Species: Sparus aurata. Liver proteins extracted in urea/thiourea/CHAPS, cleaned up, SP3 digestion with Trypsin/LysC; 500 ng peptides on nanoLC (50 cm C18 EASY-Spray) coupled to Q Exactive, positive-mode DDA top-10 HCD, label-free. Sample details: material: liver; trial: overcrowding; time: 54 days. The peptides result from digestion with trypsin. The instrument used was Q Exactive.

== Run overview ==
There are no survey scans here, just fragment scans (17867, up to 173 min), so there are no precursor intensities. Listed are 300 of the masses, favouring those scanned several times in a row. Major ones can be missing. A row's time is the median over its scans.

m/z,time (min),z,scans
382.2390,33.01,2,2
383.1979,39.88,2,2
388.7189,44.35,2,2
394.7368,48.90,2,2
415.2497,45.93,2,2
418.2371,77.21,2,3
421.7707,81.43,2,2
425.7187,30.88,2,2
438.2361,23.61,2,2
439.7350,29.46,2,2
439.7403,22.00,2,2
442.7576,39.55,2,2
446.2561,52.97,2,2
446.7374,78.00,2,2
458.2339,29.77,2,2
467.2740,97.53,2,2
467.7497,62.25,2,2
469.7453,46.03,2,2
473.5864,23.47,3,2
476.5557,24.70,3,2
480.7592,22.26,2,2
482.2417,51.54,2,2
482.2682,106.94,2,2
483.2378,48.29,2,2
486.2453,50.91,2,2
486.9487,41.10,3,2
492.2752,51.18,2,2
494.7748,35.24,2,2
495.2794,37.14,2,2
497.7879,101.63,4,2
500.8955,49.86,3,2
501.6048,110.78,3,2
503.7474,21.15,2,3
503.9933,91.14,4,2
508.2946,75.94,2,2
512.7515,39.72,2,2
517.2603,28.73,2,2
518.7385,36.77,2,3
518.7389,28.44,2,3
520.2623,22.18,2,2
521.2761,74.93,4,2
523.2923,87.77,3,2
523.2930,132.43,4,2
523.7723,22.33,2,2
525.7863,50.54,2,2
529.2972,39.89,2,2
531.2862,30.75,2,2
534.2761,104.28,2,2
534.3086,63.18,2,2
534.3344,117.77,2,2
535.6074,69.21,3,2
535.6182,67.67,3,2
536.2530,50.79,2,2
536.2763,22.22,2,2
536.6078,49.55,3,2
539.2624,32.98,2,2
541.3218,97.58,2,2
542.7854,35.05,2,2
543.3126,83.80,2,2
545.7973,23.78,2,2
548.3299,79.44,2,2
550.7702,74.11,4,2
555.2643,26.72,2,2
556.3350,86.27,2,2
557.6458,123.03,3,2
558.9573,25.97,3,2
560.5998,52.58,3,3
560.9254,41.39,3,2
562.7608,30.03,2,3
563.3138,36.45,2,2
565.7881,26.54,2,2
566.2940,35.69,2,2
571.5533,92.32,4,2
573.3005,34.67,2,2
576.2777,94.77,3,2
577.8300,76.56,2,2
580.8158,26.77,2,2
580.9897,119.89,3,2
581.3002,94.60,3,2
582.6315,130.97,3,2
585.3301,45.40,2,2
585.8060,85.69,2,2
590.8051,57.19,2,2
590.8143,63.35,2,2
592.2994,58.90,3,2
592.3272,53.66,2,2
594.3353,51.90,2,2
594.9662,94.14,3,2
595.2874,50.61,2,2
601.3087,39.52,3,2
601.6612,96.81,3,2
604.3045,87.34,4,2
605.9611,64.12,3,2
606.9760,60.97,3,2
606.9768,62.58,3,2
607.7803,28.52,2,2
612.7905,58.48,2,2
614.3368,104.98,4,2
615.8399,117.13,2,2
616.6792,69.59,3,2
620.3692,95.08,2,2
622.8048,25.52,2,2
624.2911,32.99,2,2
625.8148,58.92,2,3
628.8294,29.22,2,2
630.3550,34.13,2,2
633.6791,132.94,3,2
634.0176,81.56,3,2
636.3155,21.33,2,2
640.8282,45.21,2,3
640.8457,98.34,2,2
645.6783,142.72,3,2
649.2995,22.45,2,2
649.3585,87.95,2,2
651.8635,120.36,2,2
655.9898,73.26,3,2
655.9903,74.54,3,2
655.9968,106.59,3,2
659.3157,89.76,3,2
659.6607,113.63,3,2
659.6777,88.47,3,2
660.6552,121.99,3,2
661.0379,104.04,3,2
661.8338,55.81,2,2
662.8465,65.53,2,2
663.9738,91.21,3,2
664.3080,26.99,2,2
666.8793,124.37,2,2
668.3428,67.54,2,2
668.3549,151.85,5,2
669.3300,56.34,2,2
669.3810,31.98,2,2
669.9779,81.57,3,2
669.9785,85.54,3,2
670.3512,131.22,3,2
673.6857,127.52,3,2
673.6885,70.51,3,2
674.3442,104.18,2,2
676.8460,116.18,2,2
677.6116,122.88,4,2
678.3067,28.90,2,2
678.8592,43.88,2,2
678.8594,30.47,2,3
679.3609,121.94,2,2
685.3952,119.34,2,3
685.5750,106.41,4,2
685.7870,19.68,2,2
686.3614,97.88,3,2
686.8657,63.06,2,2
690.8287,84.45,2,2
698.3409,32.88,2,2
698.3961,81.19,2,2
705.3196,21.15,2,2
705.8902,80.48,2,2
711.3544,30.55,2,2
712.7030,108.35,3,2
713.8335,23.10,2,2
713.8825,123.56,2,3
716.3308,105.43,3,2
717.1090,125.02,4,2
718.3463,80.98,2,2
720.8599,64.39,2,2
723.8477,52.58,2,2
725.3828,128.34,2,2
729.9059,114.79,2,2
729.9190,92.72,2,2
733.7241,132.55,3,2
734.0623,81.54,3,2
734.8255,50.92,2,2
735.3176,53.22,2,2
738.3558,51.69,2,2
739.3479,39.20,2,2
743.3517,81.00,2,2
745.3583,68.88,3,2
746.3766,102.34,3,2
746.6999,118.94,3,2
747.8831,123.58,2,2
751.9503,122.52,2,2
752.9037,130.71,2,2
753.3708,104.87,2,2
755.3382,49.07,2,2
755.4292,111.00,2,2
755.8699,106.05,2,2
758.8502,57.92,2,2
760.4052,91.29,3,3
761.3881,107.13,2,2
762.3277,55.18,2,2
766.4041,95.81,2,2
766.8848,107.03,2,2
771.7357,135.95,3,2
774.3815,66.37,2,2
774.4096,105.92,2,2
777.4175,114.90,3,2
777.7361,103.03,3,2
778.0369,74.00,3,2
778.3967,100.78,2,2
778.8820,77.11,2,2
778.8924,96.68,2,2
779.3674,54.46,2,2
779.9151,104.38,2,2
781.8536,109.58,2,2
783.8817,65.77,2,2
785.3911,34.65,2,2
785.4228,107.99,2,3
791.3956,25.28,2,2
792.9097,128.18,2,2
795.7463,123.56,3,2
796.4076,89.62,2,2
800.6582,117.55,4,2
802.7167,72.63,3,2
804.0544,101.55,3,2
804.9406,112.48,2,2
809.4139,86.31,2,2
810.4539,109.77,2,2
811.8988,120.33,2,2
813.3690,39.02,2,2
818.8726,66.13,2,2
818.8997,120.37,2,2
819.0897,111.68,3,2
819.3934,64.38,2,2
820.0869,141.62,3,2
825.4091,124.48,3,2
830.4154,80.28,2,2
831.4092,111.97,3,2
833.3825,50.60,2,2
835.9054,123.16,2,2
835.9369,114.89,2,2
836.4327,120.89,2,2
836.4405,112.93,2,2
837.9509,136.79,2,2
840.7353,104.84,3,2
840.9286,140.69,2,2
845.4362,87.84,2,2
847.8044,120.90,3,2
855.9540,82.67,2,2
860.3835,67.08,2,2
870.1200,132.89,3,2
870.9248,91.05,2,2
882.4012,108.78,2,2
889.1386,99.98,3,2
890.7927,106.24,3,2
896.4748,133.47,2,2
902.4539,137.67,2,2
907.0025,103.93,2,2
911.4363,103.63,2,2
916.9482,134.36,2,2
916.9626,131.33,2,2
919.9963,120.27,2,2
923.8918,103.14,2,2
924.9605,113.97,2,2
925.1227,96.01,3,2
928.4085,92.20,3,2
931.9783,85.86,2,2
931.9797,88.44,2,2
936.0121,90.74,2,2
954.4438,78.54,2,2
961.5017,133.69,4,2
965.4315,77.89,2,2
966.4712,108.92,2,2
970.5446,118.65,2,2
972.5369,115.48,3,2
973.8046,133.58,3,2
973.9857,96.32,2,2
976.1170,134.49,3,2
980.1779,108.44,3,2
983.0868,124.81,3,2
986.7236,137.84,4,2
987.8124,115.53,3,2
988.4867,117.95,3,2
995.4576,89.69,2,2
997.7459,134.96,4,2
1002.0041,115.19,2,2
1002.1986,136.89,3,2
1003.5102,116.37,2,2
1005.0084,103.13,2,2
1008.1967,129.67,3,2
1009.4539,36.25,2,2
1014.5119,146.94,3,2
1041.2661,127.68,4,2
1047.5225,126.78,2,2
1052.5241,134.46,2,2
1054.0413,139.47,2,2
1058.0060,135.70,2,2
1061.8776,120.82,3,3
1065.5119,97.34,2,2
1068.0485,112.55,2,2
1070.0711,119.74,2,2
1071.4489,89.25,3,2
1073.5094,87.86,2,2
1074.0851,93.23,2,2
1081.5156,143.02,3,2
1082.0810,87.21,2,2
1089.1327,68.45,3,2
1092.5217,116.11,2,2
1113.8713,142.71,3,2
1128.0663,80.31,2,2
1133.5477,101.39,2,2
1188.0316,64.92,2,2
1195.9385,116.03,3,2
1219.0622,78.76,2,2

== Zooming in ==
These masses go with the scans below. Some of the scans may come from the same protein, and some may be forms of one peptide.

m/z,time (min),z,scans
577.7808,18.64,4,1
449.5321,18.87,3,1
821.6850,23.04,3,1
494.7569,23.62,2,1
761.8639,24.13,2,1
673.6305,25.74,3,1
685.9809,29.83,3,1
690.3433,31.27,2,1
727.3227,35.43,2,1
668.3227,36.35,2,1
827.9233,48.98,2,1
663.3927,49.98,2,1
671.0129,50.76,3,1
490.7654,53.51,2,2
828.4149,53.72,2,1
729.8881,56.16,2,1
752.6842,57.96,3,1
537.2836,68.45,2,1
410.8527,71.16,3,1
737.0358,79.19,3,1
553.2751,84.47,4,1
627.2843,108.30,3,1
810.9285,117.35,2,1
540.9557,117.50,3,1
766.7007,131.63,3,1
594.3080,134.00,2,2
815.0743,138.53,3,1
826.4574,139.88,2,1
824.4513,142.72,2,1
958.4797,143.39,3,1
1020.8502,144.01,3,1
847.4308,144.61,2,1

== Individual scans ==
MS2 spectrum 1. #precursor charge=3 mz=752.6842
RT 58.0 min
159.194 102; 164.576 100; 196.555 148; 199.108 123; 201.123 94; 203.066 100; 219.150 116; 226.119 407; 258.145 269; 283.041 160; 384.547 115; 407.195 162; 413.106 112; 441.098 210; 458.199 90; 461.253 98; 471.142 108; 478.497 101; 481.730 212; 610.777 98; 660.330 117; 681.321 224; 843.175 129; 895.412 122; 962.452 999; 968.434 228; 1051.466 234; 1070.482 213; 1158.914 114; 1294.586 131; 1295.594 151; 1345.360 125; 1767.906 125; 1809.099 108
Assignments: 199.108 [int(TP)], 201.123 [int(TV)], 203.066 [b2], 226.119 [int(PQ)], 258.145 [y2-H2O], 407.195 [y3], 481.730 [y8^2+], 681.321 [b6], 962.452 [y8], 968.434 [b9], 1051.466 [b10-H2O], 1294.586 [b12], 1295.594 [b12 iso1]
Top hit: SDEVLHASETPQPEETVMEK [very likely, 90%]

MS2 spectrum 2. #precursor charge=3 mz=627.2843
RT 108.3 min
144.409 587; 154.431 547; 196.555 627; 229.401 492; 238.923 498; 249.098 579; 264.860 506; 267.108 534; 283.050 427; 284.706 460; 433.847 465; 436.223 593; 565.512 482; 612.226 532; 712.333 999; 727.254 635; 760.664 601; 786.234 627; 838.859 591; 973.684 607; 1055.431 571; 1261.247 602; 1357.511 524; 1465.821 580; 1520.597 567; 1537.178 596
Assignments: 249.098 [b2-H2O], 267.108 [b2], 436.223 [y4], 612.226 [b5], 712.333 [y6], 727.254 [b6], 1055.431 [b9]
Top hit: EHSEEDLSQLFEASMK [very likely, 90%]

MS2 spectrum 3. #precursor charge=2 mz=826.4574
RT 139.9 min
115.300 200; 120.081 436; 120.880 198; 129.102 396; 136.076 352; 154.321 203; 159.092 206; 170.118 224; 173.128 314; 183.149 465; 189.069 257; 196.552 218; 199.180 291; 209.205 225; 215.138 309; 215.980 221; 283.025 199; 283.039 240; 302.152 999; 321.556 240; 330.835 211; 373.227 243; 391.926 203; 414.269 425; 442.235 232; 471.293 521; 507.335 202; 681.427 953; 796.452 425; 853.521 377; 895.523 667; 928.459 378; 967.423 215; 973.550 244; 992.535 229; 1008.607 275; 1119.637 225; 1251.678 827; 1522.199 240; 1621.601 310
Assignments: 129.102 [y1-H2O], 189.069 [b2], 302.152 [b3], 414.269 [y4], 471.293 [y5], 681.427 [y7], 796.452 [y8], 895.523 [y9], 1008.607 [y10], 1119.637 [y11-NH3], 1251.678 [y12]
Top hit: MGLVDQLVDPLGPGLK [near certain, 99%]

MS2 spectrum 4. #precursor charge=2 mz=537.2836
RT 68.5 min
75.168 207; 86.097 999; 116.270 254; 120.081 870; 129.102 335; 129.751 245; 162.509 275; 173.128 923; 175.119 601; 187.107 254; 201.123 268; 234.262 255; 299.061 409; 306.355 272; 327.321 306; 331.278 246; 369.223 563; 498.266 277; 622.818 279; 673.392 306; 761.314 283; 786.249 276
Assignments: none
Top hit: not identified

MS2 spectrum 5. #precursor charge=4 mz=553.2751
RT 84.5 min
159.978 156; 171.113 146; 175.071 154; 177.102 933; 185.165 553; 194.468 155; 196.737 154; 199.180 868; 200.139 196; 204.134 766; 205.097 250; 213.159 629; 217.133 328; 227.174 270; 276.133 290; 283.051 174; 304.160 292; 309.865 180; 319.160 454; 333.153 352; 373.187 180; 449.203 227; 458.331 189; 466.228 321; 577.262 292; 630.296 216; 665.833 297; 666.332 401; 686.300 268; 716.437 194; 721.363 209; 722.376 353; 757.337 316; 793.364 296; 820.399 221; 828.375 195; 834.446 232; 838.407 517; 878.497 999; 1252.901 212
Assignments: 177.102 [a2], 204.134 [y2], 205.097 [b2], 319.160 [y3], 333.153 [b3], 373.187 [int(PFQ)], 449.203 [y4-NH3], 466.228 [y4], 577.262 [y5-NH3], 630.296 [b12^2+], 686.300 [int(PEHHNA)], 838.407 [y7]
Top hit: GFQVAPEHHNAAIPFQFN[+0.9840]GK [very likely, 90%]

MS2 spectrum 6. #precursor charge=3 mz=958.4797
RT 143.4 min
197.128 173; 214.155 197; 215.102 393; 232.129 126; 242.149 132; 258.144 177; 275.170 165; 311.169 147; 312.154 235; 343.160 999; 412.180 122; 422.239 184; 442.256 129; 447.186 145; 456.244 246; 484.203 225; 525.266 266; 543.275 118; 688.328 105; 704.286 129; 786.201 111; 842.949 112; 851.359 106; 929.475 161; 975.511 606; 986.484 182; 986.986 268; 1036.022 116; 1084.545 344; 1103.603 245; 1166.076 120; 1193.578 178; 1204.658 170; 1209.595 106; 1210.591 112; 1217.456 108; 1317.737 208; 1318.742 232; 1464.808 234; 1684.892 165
Assignments: 197.128 [int(PV)], 214.155 [int(QL-CO)], 215.102 [b2], 242.149 [int(QL)], 258.144 [y2-NH3], 275.170 [y2], 312.154 [int(PVN[+0.9840])], 343.160 [b3], 422.239 [y3], 456.244 [b4], 484.203 [int(PVN[+0.9840]GD)], 525.266 [b5-H2O], 543.275 [b5], 688.328 [b6-H2O], 842.949 [y14^2+], 975.511 [y8], 986.484 [y17^2+], 986.986 [y17^2+ iso1], 1036.022 [y18^2+], 1084.545 [y19^2+], 1103.603 [y9], 1166.076 [y20^2+], 1204.658 [y10], 1209.595 [y21^2+], 1317.737 [y11], 1318.742 [y11 iso1], 1464.808 [y12], 1684.892 [y14]
Top hit: DVQLSYPVN[+0.9840]GDGYFLTKPVDELFQK [very likely, 85%]

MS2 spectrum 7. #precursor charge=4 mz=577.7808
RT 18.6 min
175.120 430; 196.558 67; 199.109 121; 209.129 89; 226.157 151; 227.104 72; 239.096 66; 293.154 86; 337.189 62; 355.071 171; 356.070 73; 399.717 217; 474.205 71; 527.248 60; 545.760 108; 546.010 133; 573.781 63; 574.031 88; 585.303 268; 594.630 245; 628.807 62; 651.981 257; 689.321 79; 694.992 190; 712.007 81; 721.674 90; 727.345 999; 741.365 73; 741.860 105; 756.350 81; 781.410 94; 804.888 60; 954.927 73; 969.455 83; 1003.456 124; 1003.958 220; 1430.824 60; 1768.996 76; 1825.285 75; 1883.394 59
Assignments: 175.120 [y1], 199.109 [int(PT)], 209.129 [b2-NH3], 226.157 [b2], 227.104 [int(PE)], 293.154 [y5^2+], 337.189 [b3-H2O], 399.717 [y7^2+], 527.248 [b5], 545.760 [y21^4+], 546.010 [y21^4+ iso1], 585.303 [y5], 594.630 [y17^3+], 628.807 [y12^2+], 651.981 [y19^3+], 694.992 [y20^3+], 712.007 [b21^3+], 727.345 [y21^3+], 741.365 [y14^2+], 741.860 [y14^2+ iso1]
Top hit: KPEGDGSRPQGSQGEGRPPTDR [very likely, 90%]

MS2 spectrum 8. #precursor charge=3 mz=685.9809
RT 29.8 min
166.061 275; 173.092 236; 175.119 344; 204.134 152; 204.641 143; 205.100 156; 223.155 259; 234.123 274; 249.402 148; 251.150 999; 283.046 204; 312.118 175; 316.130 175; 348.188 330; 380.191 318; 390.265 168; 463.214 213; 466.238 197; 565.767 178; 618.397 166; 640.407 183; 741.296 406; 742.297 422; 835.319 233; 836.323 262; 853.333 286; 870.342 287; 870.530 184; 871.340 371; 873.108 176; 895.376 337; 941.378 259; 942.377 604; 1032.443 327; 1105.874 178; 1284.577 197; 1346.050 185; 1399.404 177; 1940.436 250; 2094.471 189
Assignments: 204.134 [y2], 223.155 [a2], 251.150 [b2], 348.188 [y4], 380.191 [b3], 463.214 [y5], 895.376 [y9], 1032.443 [y10]
Top hit: LHETAAMAAQHSMVDDGSGK [very likely, 90%]
Apparently also in the isolation window: EAEESHSTLQAEC[+57.0215]DQYR (3+), giving 175.119 [y1], 466.238 [y3], 741.296 [y5], 870.342 [y6], 871.340 [b8], 941.378 [y7]

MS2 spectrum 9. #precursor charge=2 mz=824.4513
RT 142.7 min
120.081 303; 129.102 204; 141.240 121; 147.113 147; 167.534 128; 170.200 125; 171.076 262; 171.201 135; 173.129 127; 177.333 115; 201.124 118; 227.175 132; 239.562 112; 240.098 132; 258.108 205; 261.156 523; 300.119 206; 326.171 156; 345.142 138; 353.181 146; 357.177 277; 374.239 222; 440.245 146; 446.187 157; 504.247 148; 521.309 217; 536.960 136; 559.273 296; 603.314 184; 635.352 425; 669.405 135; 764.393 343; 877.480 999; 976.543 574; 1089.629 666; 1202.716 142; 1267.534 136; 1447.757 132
Assignments: 120.081 [immonium F], 129.102 [y1-H2O], 147.113 [y1], 171.076 [b2-H2O], 227.175 [int(LL)], 240.098 [int(EQ-H2O)], 258.108 [int(EQ)], 261.156 [y3], 300.119 [b3-H2O], 345.142 [int(SEQ)], 357.177 [int(LEN)], 374.239 [y4], 446.187 [b4], 504.247 [int(LENF)], 521.309 [y5], 559.273 [b5], 635.352 [y6], 764.393 [y7], 877.480 [y8], 976.543 [y9], 1089.629 [y10], 1202.716 [y11]
Top hit: TSEQLLVLENFIGGK [near certain, 99%]

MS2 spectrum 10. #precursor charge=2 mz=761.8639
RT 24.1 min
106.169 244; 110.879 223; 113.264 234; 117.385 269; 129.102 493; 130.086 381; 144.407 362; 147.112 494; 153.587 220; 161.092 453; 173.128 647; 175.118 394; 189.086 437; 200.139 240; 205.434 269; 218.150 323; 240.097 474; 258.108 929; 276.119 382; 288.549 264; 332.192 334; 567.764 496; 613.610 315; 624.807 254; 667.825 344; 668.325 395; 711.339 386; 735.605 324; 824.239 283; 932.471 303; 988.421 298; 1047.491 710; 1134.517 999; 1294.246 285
Assignments: 129.102 [y1-H2O], 130.086 [y1-NH3], 147.112 [y1], 161.092 [a2], 189.086 [b2], 200.139 [y2-H2O], 218.150 [y2], 258.108 [b3-H2O], 276.119 [b3], 332.192 [y3], 567.764 [y10^2+], 667.825 [y12^2+], 668.325 [y12^2+ iso1], 711.339 [y13^2+], 932.471 [y8], 1047.491 [y9], 1134.517 [y10]
Top hit: TSSLSDDDKLENAK [near certain, 99%]

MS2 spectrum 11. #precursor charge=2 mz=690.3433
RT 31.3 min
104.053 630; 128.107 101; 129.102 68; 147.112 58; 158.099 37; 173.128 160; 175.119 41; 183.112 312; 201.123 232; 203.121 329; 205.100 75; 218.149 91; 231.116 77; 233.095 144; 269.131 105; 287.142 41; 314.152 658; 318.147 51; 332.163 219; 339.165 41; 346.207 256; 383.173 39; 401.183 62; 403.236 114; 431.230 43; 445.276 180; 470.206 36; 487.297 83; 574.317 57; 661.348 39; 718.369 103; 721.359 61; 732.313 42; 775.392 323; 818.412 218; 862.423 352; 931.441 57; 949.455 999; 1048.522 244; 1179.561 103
Assignments: 104.053 [immonium M], 129.102 [y1-H2O], 147.112 [y1], 173.128 [a2], 183.112 [b2-H2O], 201.123 [b2], 203.121 [int(MV-CO)], 205.100 [int(TM-CO)], 218.149 [y2], 231.116 [int(MV)], 233.095 [int(TM)], 314.152 [b3-H2O], 318.147 [int(MVS)], 332.163 [b3], 346.207 [y4], 403.236 [a4], 431.230 [b4], 445.276 [y5], 574.317 [y6], 661.348 [y7], 718.369 [y8], 775.392 [y9], 862.423 [y10], 931.441 [y11-H2O], 949.455 [y11], 1048.522 [y12], 1179.561 [y13]
Top hit: VTMVSSGGSEVGAAK [near certain, 99%]

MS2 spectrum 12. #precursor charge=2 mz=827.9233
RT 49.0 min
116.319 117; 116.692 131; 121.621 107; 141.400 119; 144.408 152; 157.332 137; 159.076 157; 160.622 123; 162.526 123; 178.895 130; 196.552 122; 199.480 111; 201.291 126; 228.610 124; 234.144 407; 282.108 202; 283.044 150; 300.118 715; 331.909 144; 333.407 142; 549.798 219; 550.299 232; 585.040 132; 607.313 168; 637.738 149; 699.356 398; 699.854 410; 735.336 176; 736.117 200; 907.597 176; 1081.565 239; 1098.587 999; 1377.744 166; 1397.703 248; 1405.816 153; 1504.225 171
Assignments: 159.076 [b2], 234.144 [y2], 282.108 [int(PSD-H2O)], 300.118 [int(PSD)], 549.798 [y11^2+], 550.299 [y11^2+ iso1], 607.313 [y12^2+], 699.356 [y14^2+], 699.854 [y14^2+ iso1], 1081.565 [y11-NH3], 1098.587 [y11], 1397.703 [y14]
Top hit: TGVPSDPANNNGALISK [very likely, 90%]

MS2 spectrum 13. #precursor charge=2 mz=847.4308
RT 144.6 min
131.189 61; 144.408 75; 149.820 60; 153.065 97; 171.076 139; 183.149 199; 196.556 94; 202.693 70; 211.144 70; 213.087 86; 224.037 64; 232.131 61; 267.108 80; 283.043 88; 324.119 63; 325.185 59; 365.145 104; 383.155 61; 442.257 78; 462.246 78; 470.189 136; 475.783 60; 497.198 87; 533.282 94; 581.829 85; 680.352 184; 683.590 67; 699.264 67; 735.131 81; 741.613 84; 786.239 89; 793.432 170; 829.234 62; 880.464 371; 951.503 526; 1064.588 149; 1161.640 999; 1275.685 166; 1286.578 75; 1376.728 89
Assignments: 183.149 [int(PI-CO)], 211.144 [int(PI)], 213.087 [b2-H2O], 325.185 [int(NPI)], 462.246 [y3], 533.282 [y4], 680.352 [y5], 793.432 [y6], 880.464 [y7], 951.503 [y8], 1064.588 [y9], 1161.640 [y10], 1275.685 [y11], 1376.728 [y12]
Top hit: ETSTNPIASIFAWTR [near certain, 99%]

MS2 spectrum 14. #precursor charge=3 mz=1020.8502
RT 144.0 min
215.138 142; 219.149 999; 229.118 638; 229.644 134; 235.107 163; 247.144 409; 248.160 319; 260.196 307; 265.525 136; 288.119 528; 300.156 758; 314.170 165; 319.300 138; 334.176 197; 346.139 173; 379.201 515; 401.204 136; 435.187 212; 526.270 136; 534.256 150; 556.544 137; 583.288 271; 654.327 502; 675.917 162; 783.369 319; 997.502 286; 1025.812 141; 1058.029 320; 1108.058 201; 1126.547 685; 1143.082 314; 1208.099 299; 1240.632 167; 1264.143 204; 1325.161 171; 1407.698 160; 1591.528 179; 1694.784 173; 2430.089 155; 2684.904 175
Assignments: 219.149 [a2], 247.144 [b2], 260.196 [y2], 288.119 [int(SEA)], 300.156 [int(EAV)], 314.170 [int(EAL)], 334.176 [b3], 401.204 [int(SEAL)], 435.187 [int(FSEA)], 534.256 [b5], 1058.029 [y19^2+], 1143.082 [y21^2+], 1264.143 [y23^2+], 1407.698 [y26^2+]
Top hit: VFSEALEAVCIETIEAGFM[+15.9949]TKDLAICIK [toss-up, 60%]

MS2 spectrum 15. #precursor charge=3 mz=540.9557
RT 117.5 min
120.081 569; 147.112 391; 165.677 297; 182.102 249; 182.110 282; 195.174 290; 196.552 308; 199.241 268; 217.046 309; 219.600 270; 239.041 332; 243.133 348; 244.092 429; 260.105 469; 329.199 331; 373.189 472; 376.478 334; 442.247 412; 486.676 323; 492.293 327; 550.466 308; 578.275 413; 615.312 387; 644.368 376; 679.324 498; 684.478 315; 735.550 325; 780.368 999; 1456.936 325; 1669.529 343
Assignments: 147.112 [y1], 260.105 [b2], 373.189 [b3], 578.275 [y5], 615.312 [b5], 679.324 [y6], 780.368 [y7]
Top hit: MQLLEIITTDQTSK [near certain, 99%]

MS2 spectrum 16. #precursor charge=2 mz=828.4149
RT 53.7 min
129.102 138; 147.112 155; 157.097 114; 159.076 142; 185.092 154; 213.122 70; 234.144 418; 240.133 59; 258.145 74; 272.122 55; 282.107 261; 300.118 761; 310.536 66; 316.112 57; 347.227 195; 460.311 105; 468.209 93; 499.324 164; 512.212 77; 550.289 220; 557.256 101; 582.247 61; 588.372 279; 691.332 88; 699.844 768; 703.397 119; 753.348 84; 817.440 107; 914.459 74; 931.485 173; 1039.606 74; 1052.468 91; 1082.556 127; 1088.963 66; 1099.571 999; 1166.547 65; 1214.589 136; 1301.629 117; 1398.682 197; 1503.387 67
Against scan 12, this peptide measures about 0.98 Da heavier. Recurring here: that scan's b2 and y2. Shifted by that mass, divided by the ion's charge: scan 12's y11 to 1099.571, y11^2+ to 550.289, y14 to 1398.682, y14^2+ to 699.844.
Assignments: 129.102 [y1-H2O], 147.112 [y1], 157.097 [int(GV)], 159.076 [b2], 185.092 [int(PS)], 234.144 [y2], 240.133 [b3-H2O], 258.145 [b3], 282.107 [int(PSD-H2O)], 300.118 [int(PSD)], 347.227 [y3], 460.311 [y4], 468.209 [int(PSDPA)], 512.212 [int(PANNN[+0.9840])], 550.289 [y11^2+], 557.256 [b6], 582.247 [int(PSDPAN)], 588.372 [y6], 691.332 [y14-NH3^2+], 699.844 [y14^2+], 703.397 [y7], 817.440 [y8], 914.459 [y9-NH3], 931.485 [y9], 1099.571 [y11], 1214.589 [y12], 1301.629 [y13], 1398.682 [y14]
Top hit: TGVPSDPANNN[+0.9840]GALISK [near certain, 98%]

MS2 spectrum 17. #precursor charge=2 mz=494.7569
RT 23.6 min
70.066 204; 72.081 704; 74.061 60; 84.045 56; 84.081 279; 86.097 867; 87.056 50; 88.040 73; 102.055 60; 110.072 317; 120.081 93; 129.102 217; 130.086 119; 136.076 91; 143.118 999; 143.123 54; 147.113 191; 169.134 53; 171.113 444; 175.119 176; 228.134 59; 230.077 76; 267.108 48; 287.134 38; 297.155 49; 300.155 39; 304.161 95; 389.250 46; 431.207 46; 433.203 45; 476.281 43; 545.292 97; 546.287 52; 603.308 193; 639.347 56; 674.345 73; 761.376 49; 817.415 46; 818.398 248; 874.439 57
Assignments: 72.081 [immonium V], 84.045 [immonium E-H2O], 86.097 [immonium L/I], 102.055 [immonium E], 143.118 [a2], 171.113 [b2], 175.119 [y1], 228.134 [b3], 287.134 [y2-NH3], 297.155 [b4-H2O], 300.155 [int(GLE)], 304.161 [y2], 433.203 [y3], 546.287 [y4], 603.308 [y5], 674.345 [y6], 761.376 [y7], 818.398 [y8]
Top hit: AVGSAGLEER [near certain, 99%]

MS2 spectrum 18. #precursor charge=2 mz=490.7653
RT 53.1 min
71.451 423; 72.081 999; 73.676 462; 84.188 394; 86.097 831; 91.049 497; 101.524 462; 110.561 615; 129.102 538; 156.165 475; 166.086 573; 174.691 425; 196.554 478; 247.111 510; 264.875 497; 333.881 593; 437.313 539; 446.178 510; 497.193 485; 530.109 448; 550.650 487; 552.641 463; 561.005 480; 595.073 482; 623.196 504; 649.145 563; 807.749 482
Assignments: none
Top hit: no confident match

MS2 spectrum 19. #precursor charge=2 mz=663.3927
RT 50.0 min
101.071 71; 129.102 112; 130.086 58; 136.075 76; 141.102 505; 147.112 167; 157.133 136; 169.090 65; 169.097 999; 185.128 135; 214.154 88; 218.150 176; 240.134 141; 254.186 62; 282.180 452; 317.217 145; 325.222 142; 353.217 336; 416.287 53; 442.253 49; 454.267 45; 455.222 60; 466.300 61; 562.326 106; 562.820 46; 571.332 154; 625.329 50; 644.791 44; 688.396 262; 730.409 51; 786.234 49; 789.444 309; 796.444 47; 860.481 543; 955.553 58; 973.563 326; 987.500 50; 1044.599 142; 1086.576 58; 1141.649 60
Assignments: 129.102 [y1-H2O], 130.086 [y1-NH3], 141.102 [int(AP-CO)], 147.112 [y1], 157.133 [a2], 169.097 [int(AP)], 185.128 [b2], 218.150 [y2], 240.134 [int(APA)], 254.186 [a3], 282.180 [b3], 317.217 [y3], 325.222 [a4], 353.217 [b4], 416.287 [y4], 454.267 [int(PAIAT)], 466.300 [b5], 562.326 [y12-H2O^2+], 562.820 [y12-NH3^2+], 571.332 [y12^2+], 688.396 [y7], 789.444 [y8], 860.481 [y9], 955.553 [y10-H2O], 973.563 [y10], 1044.599 [y11], 1141.649 [y12]
Top hit: IAPAIATGNTVVAK [near certain, 99%]

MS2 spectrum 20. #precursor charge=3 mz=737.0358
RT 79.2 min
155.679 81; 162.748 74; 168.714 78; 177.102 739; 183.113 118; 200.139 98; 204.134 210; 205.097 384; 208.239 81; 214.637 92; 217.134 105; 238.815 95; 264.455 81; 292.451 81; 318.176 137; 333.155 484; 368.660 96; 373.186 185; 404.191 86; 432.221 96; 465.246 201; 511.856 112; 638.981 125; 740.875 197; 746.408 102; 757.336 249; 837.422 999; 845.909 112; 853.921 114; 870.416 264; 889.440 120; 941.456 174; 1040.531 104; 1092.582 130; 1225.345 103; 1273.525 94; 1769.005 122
Compared with scan 5, this peptide measures about 0.99 Da lighter. The peaks in common include scan 5's b2, b3 and y2. Moved by the same mass: that scan's y3 to 318.176, y4 to 465.246, y7 to 837.422.
Assignments: 177.102 [a2], 204.134 [y2], 205.097 [b2], 318.176 [y3], 333.155 [b3], 373.186 [int(PFQ)], 432.221 [b4], 465.246 [y4], 740.875 [y13^2+], 837.422 [y7], 853.921 [y15^2+], 889.440 [y16^2+], 1092.582 [y10]
Top hit: GFQVAPEHHNAAIPFQFNGK [near certain, 99%]

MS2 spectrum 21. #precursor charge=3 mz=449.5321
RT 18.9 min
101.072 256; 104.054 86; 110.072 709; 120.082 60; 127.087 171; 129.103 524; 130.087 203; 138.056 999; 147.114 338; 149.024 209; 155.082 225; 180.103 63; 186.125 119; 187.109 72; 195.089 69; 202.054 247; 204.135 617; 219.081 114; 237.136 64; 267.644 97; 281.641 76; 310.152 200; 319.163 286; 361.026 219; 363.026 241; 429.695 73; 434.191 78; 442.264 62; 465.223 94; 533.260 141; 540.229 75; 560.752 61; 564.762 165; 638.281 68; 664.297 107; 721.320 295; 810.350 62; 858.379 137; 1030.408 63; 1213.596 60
Assignments: 101.072 [immonium Q], 104.054 [immonium M], 110.072 [immonium H], 129.103 [y1-H2O], 130.087 [y1-NH3], 147.114 [y1], 155.082 [b2-CH4SO], 186.125 [y2-H2O], 187.109 [y2-NH3], 195.089 [int(HG)], 204.135 [y2], 219.081 [b2], 319.163 [y3], 429.695 [y8^2+], 434.191 [y4], 533.260 [y5], 564.762 [y11^2+], 638.281 [y12^2+], 664.297 [y6], 721.320 [y7], 858.379 [y8]
Top hit: AM[+15.9949]AAQHGMVDDGK [near certain, 99%]

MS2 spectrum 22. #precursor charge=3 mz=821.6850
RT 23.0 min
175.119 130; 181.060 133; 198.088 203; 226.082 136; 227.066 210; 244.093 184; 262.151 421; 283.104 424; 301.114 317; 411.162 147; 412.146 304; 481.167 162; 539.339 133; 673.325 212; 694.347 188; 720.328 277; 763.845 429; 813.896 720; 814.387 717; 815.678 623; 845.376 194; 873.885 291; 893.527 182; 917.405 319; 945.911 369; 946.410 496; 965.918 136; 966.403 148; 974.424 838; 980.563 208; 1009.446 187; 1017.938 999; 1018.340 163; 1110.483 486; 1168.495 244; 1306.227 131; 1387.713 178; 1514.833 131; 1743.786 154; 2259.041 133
Assignments: 175.119 [y1], 226.082 [b2-H2O], 227.066 [b2-NH3], 244.093 [b2], 262.151 [y2], 283.104 [b3-H2O], 301.114 [b3], 411.162 [b4-H2O], 412.146 [b4-NH3], 673.325 [y7], 720.328 [y14^2+], 763.845 [y15^2+], 815.678 [precursor-H2O^3+], 845.376 [y16^2+], 873.885 [y17^2+], 917.405 [y18^2+], 945.911 [y19^2+], 946.410 [y19^2+ iso1], 965.918 [y20-NH3^2+], 974.424 [y20^2+], 1017.938 [y21^2+], 1110.483 [y23^2+]
Top hit: QDGQSGGSGYSGSESSRYPGGAESR [near certain, 99%]

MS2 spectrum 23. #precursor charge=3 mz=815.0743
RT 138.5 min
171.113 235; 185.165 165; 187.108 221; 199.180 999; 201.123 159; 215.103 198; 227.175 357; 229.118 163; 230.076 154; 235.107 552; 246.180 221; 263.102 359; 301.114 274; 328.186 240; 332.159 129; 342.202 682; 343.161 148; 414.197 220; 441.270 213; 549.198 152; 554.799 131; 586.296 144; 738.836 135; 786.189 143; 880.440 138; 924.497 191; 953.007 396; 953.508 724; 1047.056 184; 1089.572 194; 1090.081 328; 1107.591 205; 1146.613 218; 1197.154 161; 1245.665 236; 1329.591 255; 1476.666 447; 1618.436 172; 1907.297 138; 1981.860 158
Assignments: 199.180 [a2], 227.175 [b2], 246.180 [y2], 301.114 [int(NDA)], 328.186 [int(IDV)], 342.202 [b3], 343.161 [int(LND)], 414.197 [int(LNDA)], 441.270 [b4], 738.836 [y12^2+], 1329.591 [y11], 1476.666 [y12]
Top hit: IIDVLNDAIFDEDHDEMVIVK [very likely, 90%]

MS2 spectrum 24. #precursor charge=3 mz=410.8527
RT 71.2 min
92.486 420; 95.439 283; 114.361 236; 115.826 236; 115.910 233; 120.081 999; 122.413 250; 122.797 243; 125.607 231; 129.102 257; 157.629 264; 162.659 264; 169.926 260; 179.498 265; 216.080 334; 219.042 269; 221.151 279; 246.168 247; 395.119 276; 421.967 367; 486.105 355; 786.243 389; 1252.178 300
Assignments: 129.102 [y1-H2O]
Top hit: KMYGC[+57.0215]NIC[+57.0215]GK [toss-up, 60%]

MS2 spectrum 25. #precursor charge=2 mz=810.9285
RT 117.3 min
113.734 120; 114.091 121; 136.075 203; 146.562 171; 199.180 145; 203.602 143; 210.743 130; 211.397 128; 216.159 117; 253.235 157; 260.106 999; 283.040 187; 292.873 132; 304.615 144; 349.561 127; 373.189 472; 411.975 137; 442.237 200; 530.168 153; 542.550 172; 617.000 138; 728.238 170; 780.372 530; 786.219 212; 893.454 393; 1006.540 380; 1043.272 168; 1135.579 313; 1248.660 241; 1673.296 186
Same neutral mass as scan 15, at another charge and at about the same time. Recurring here: scan 15's b2, b3 and y7.
Assignments: 260.106 [b2], 373.189 [b3], 780.372 [y7], 893.454 [y8], 1006.540 [y9], 1135.579 [y10], 1248.660 [y11]
Top hit: MQLLEIITTDQTSK [very likely, 90%]

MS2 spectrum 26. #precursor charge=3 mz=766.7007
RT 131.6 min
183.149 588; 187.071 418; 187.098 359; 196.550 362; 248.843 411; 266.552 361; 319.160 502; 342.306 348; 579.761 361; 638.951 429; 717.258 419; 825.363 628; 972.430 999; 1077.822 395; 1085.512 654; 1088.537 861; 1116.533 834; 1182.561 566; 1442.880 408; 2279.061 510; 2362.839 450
Assignments: 187.071 [b2], 319.160 [y3], 825.363 [y7], 972.430 [y8], 1085.512 [y9], 1088.537 [a10], 1116.533 [b10], 1182.561 [y10]
Top hit: GEDFVDRPSIPLFEETFGDK [very likely, 90%]

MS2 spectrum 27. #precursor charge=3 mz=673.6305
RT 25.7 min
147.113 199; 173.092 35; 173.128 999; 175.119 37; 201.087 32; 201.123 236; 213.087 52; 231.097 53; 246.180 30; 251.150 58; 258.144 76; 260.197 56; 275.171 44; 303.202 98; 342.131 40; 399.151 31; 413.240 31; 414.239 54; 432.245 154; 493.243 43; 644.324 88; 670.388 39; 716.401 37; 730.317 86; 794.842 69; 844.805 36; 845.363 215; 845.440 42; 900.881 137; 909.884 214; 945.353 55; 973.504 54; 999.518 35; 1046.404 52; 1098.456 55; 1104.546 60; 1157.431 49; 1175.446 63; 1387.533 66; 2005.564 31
Assignments: 147.113 [y1], 173.128 [a2], 201.123 [b2], 213.087 [int(PD)], 231.097 [int(ET)], 246.180 [y2], 303.202 [y3], 342.131 [int(EPD)], 399.151 [int(GEPD)], 432.245 [y4], 644.324 [y6], 730.317 [y13^2+], 794.842 [y14^2+], 845.363 [y15^2+], 900.881 [y16-H2O^2+], 909.884 [y16^2+]
Top hit: SLETENDEDRGEPDEGVK [near certain, 99%]

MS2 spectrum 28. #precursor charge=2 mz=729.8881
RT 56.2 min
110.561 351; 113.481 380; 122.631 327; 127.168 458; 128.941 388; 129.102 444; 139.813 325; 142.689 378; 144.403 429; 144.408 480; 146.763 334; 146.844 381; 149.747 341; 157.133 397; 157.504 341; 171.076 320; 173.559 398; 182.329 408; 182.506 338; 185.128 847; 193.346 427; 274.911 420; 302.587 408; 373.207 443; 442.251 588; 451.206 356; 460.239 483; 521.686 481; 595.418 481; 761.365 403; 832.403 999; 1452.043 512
Assignments: 129.102 [y1-H2O], 157.133 [a2], 185.128 [b2], 373.207 [y3], 460.239 [y4], 761.365 [y7], 832.403 [y8]
Top hit: LAETVLATEASPEK [very likely, 90%]

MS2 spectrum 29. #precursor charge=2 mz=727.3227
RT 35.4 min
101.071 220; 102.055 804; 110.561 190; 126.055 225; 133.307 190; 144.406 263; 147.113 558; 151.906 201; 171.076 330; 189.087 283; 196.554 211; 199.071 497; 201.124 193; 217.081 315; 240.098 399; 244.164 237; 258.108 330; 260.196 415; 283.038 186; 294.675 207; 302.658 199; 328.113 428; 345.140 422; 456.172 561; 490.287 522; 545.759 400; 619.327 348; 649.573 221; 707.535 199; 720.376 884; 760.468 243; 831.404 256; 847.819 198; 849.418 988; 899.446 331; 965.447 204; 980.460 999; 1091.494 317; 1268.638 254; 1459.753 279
Assignments: 101.071 [immonium Q], 102.055 [a1], 147.113 [y1], 189.087 [a2], 199.071 [b2-H2O], 217.081 [b2], 240.098 [int(EQ-H2O)], 258.108 [int(EQ)], 260.196 [y2], 328.113 [b3-H2O], 345.140 [int(SEQ)], 456.172 [b4-H2O], 490.287 [y4], 545.759 [y9-H2O^2+], 619.327 [y5], 720.376 [y6], 831.404 [y7-H2O], 849.418 [y7], 980.460 [y8], 1091.494 [y9-NH3]
Top hit: ESEQMETETELK [near certain, 99%]

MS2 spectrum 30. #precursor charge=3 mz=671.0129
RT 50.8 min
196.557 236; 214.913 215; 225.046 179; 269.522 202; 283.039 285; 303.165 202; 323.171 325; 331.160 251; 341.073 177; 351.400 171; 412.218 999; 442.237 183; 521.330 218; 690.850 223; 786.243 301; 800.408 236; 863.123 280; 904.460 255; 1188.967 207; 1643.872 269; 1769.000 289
Assignments: 303.165 [a4], 323.171 [int(PPQ)], 331.160 [b4], 412.218 [y4], 800.408 [b16^2+], 904.460 [b9]
Top hit: SSGVVSIHHPEPVTATPPQA [toss-up, 60%]

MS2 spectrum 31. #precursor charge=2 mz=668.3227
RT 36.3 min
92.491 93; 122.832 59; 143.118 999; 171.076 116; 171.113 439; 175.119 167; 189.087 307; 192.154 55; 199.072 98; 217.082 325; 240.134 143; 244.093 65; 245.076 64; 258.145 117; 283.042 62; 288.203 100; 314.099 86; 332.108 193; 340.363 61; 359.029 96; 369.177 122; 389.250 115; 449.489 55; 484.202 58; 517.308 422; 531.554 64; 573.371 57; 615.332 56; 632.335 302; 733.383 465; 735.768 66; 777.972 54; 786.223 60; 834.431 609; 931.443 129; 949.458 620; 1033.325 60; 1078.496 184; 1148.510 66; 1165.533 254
Assignments: 143.118 [a2], 171.113 [b2], 175.119 [y1], 189.087 [int(SE-CO)], 199.072 [int(SE-H2O)], 217.082 [int(SE)], 240.134 [b3-H2O], 244.093 [int(DQ)], 245.076 [int(ED)], 258.145 [b3], 288.203 [y2], 314.099 [int(SED-H2O)], 332.108 [int(SED)], 369.177 [b4-H2O], 389.250 [y3], 484.202 [b5-H2O], 517.308 [y4], 632.335 [y5], 733.383 [y6], 834.431 [y7], 931.443 [y8-H2O], 949.458 [y8], 1078.496 [y9], 1148.510 [y10-NH3], 1165.533 [y10]
Top hit: GLSEDTTDQTLR [near certain, 99%]

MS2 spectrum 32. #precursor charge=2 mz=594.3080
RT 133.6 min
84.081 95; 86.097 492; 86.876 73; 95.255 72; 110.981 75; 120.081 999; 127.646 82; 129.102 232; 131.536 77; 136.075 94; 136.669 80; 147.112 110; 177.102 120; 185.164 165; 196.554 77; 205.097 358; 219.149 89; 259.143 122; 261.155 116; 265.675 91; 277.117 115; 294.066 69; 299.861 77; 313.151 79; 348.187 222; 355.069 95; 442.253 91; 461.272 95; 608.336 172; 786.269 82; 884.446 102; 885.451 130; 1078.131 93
Assignments: 84.081 [immonium K-NH3], 86.097 [immonium L/I], 120.081 [immonium F], 129.102 [y1-H2O], 147.112 [y1], 177.102 [a2], 205.097 [b2], 261.155 [y2], 277.117 [int(FE)], 348.187 [y3], 461.272 [y4], 608.336 [y5], 884.446 [y7]
Top hit: FGVFEFLSNK [near certain, 99%]

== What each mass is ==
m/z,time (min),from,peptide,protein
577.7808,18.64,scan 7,KPEGDGSRPQGSQGEGRPPTDR,SERBP1
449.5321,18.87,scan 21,AM[+15.9949]AAQHGMVDDGK,scinlb
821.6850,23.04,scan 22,QDGQSGGSGYSGSESSRYPGGAESR,ewsr1b
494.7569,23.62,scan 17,AVGSAGLEER,CSAD
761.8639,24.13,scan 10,TSSLSDDDKLENAK,PLS3
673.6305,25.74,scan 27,SLETENDEDRGEPDEGVK,von Willebrand factor A domain-containing protein 5A-like (A0A671W736)
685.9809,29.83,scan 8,LHETAAMAAQHSMVDDGSGK,a variant or close relative of scinlb
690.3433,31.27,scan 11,VTMVSSGGSEVGAAK,FLOT1
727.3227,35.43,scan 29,ESEQMETETELK,cnp
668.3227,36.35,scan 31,GLSEDTTDQTLR,ncl
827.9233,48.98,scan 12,TGVPSDPANNNGALISK,ALDH8A1
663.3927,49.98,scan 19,IAPAIATGNTVVAK,ALDH8A1
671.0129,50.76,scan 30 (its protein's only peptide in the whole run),SSGVVSIHHPEPVTATPPQA (uncertain),"SLC25A12, if the peptide is right (rests on one peptide)"
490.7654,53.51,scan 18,unassigned,-
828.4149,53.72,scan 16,TGVPSDPANNN[+0.9840]GALISK,ALDH8A1
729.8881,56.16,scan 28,LAETVLATEASPEK,cnp
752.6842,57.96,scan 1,SDEVLHASETPQPEETVMEK,cnp
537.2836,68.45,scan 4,unassigned,-
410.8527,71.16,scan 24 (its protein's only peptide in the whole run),KMYGC[+57.0215]NIC[+57.0215]GK (uncertain),"C2H2-type domain-containing protein (A0A671WYW9), if the peptide is right (rests on one peptide)"
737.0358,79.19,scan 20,GFQVAPEHHNAAIPFQFNGK,ACO1
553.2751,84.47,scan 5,GFQVAPEHHNAAIPFQFN[+0.9840]GK,ACO1
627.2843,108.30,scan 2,EHSEEDLSQLFEASMK,ADHFE1
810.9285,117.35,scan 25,MQLLEIITTDQTSK,HADHA
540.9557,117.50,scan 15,MQLLEIITTDQTSK,HADHA
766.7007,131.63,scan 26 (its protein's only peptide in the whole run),GEDFVDRPSIPLFEETFGDK,Cytochrome P450 2J6-like (A0A671W0W8) (rests on one peptide)
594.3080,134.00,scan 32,FGVFEFLSNK,SLC25A1
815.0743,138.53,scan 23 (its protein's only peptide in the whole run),IIDVLNDAIFDEDHDEMVIVK,GCH1 (rests on one peptide)
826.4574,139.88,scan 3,MGLVDQLVDPLGPGLK,HADHA
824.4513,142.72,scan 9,TSEQLLVLENFIGGK,ALDH8A1
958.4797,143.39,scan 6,DVQLSYPVN[+0.9840]GDGYFLTKPVDELFQK,Carboxylic ester hydrolase (A0A671U248)
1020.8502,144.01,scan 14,VFSEALEAVCIETIEAGFM[+15.9949]TKDLAICIK (uncertain),"IDH1, if the peptide is right"
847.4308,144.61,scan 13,ETSTNPIASIFAWTR,IDH1

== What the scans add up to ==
- Scans 1, 28 and 29: 3 peptides of 2',3'-cyclic-nucleotide 3'-phosphodiesterase (cnp, A0A671XM69). These scans cover residues 6-25, 190-201 and 250-263 of its 734 residues.
- Scans 3, 15 and 25: 2 peptides of Trifunctional enzyme subunit alpha, mitochondrial (HADHA, A0A671Z208). These scans cover residues 215-230 and 506-519 of its 763 residues.
- Scans 8 and 21: 2 peptides of Scinderin like b (scinlb, A0A671XSL8) or of its close relatives.
- Scans 9, 12, 16 and 19: 3 peptides of 2-aminomuconic semialdehyde dehydrogenase (ALDH8A1, A0A671W9X5). These scans cover residues 4-18, 166-179 and 317-333 of its 488 residues.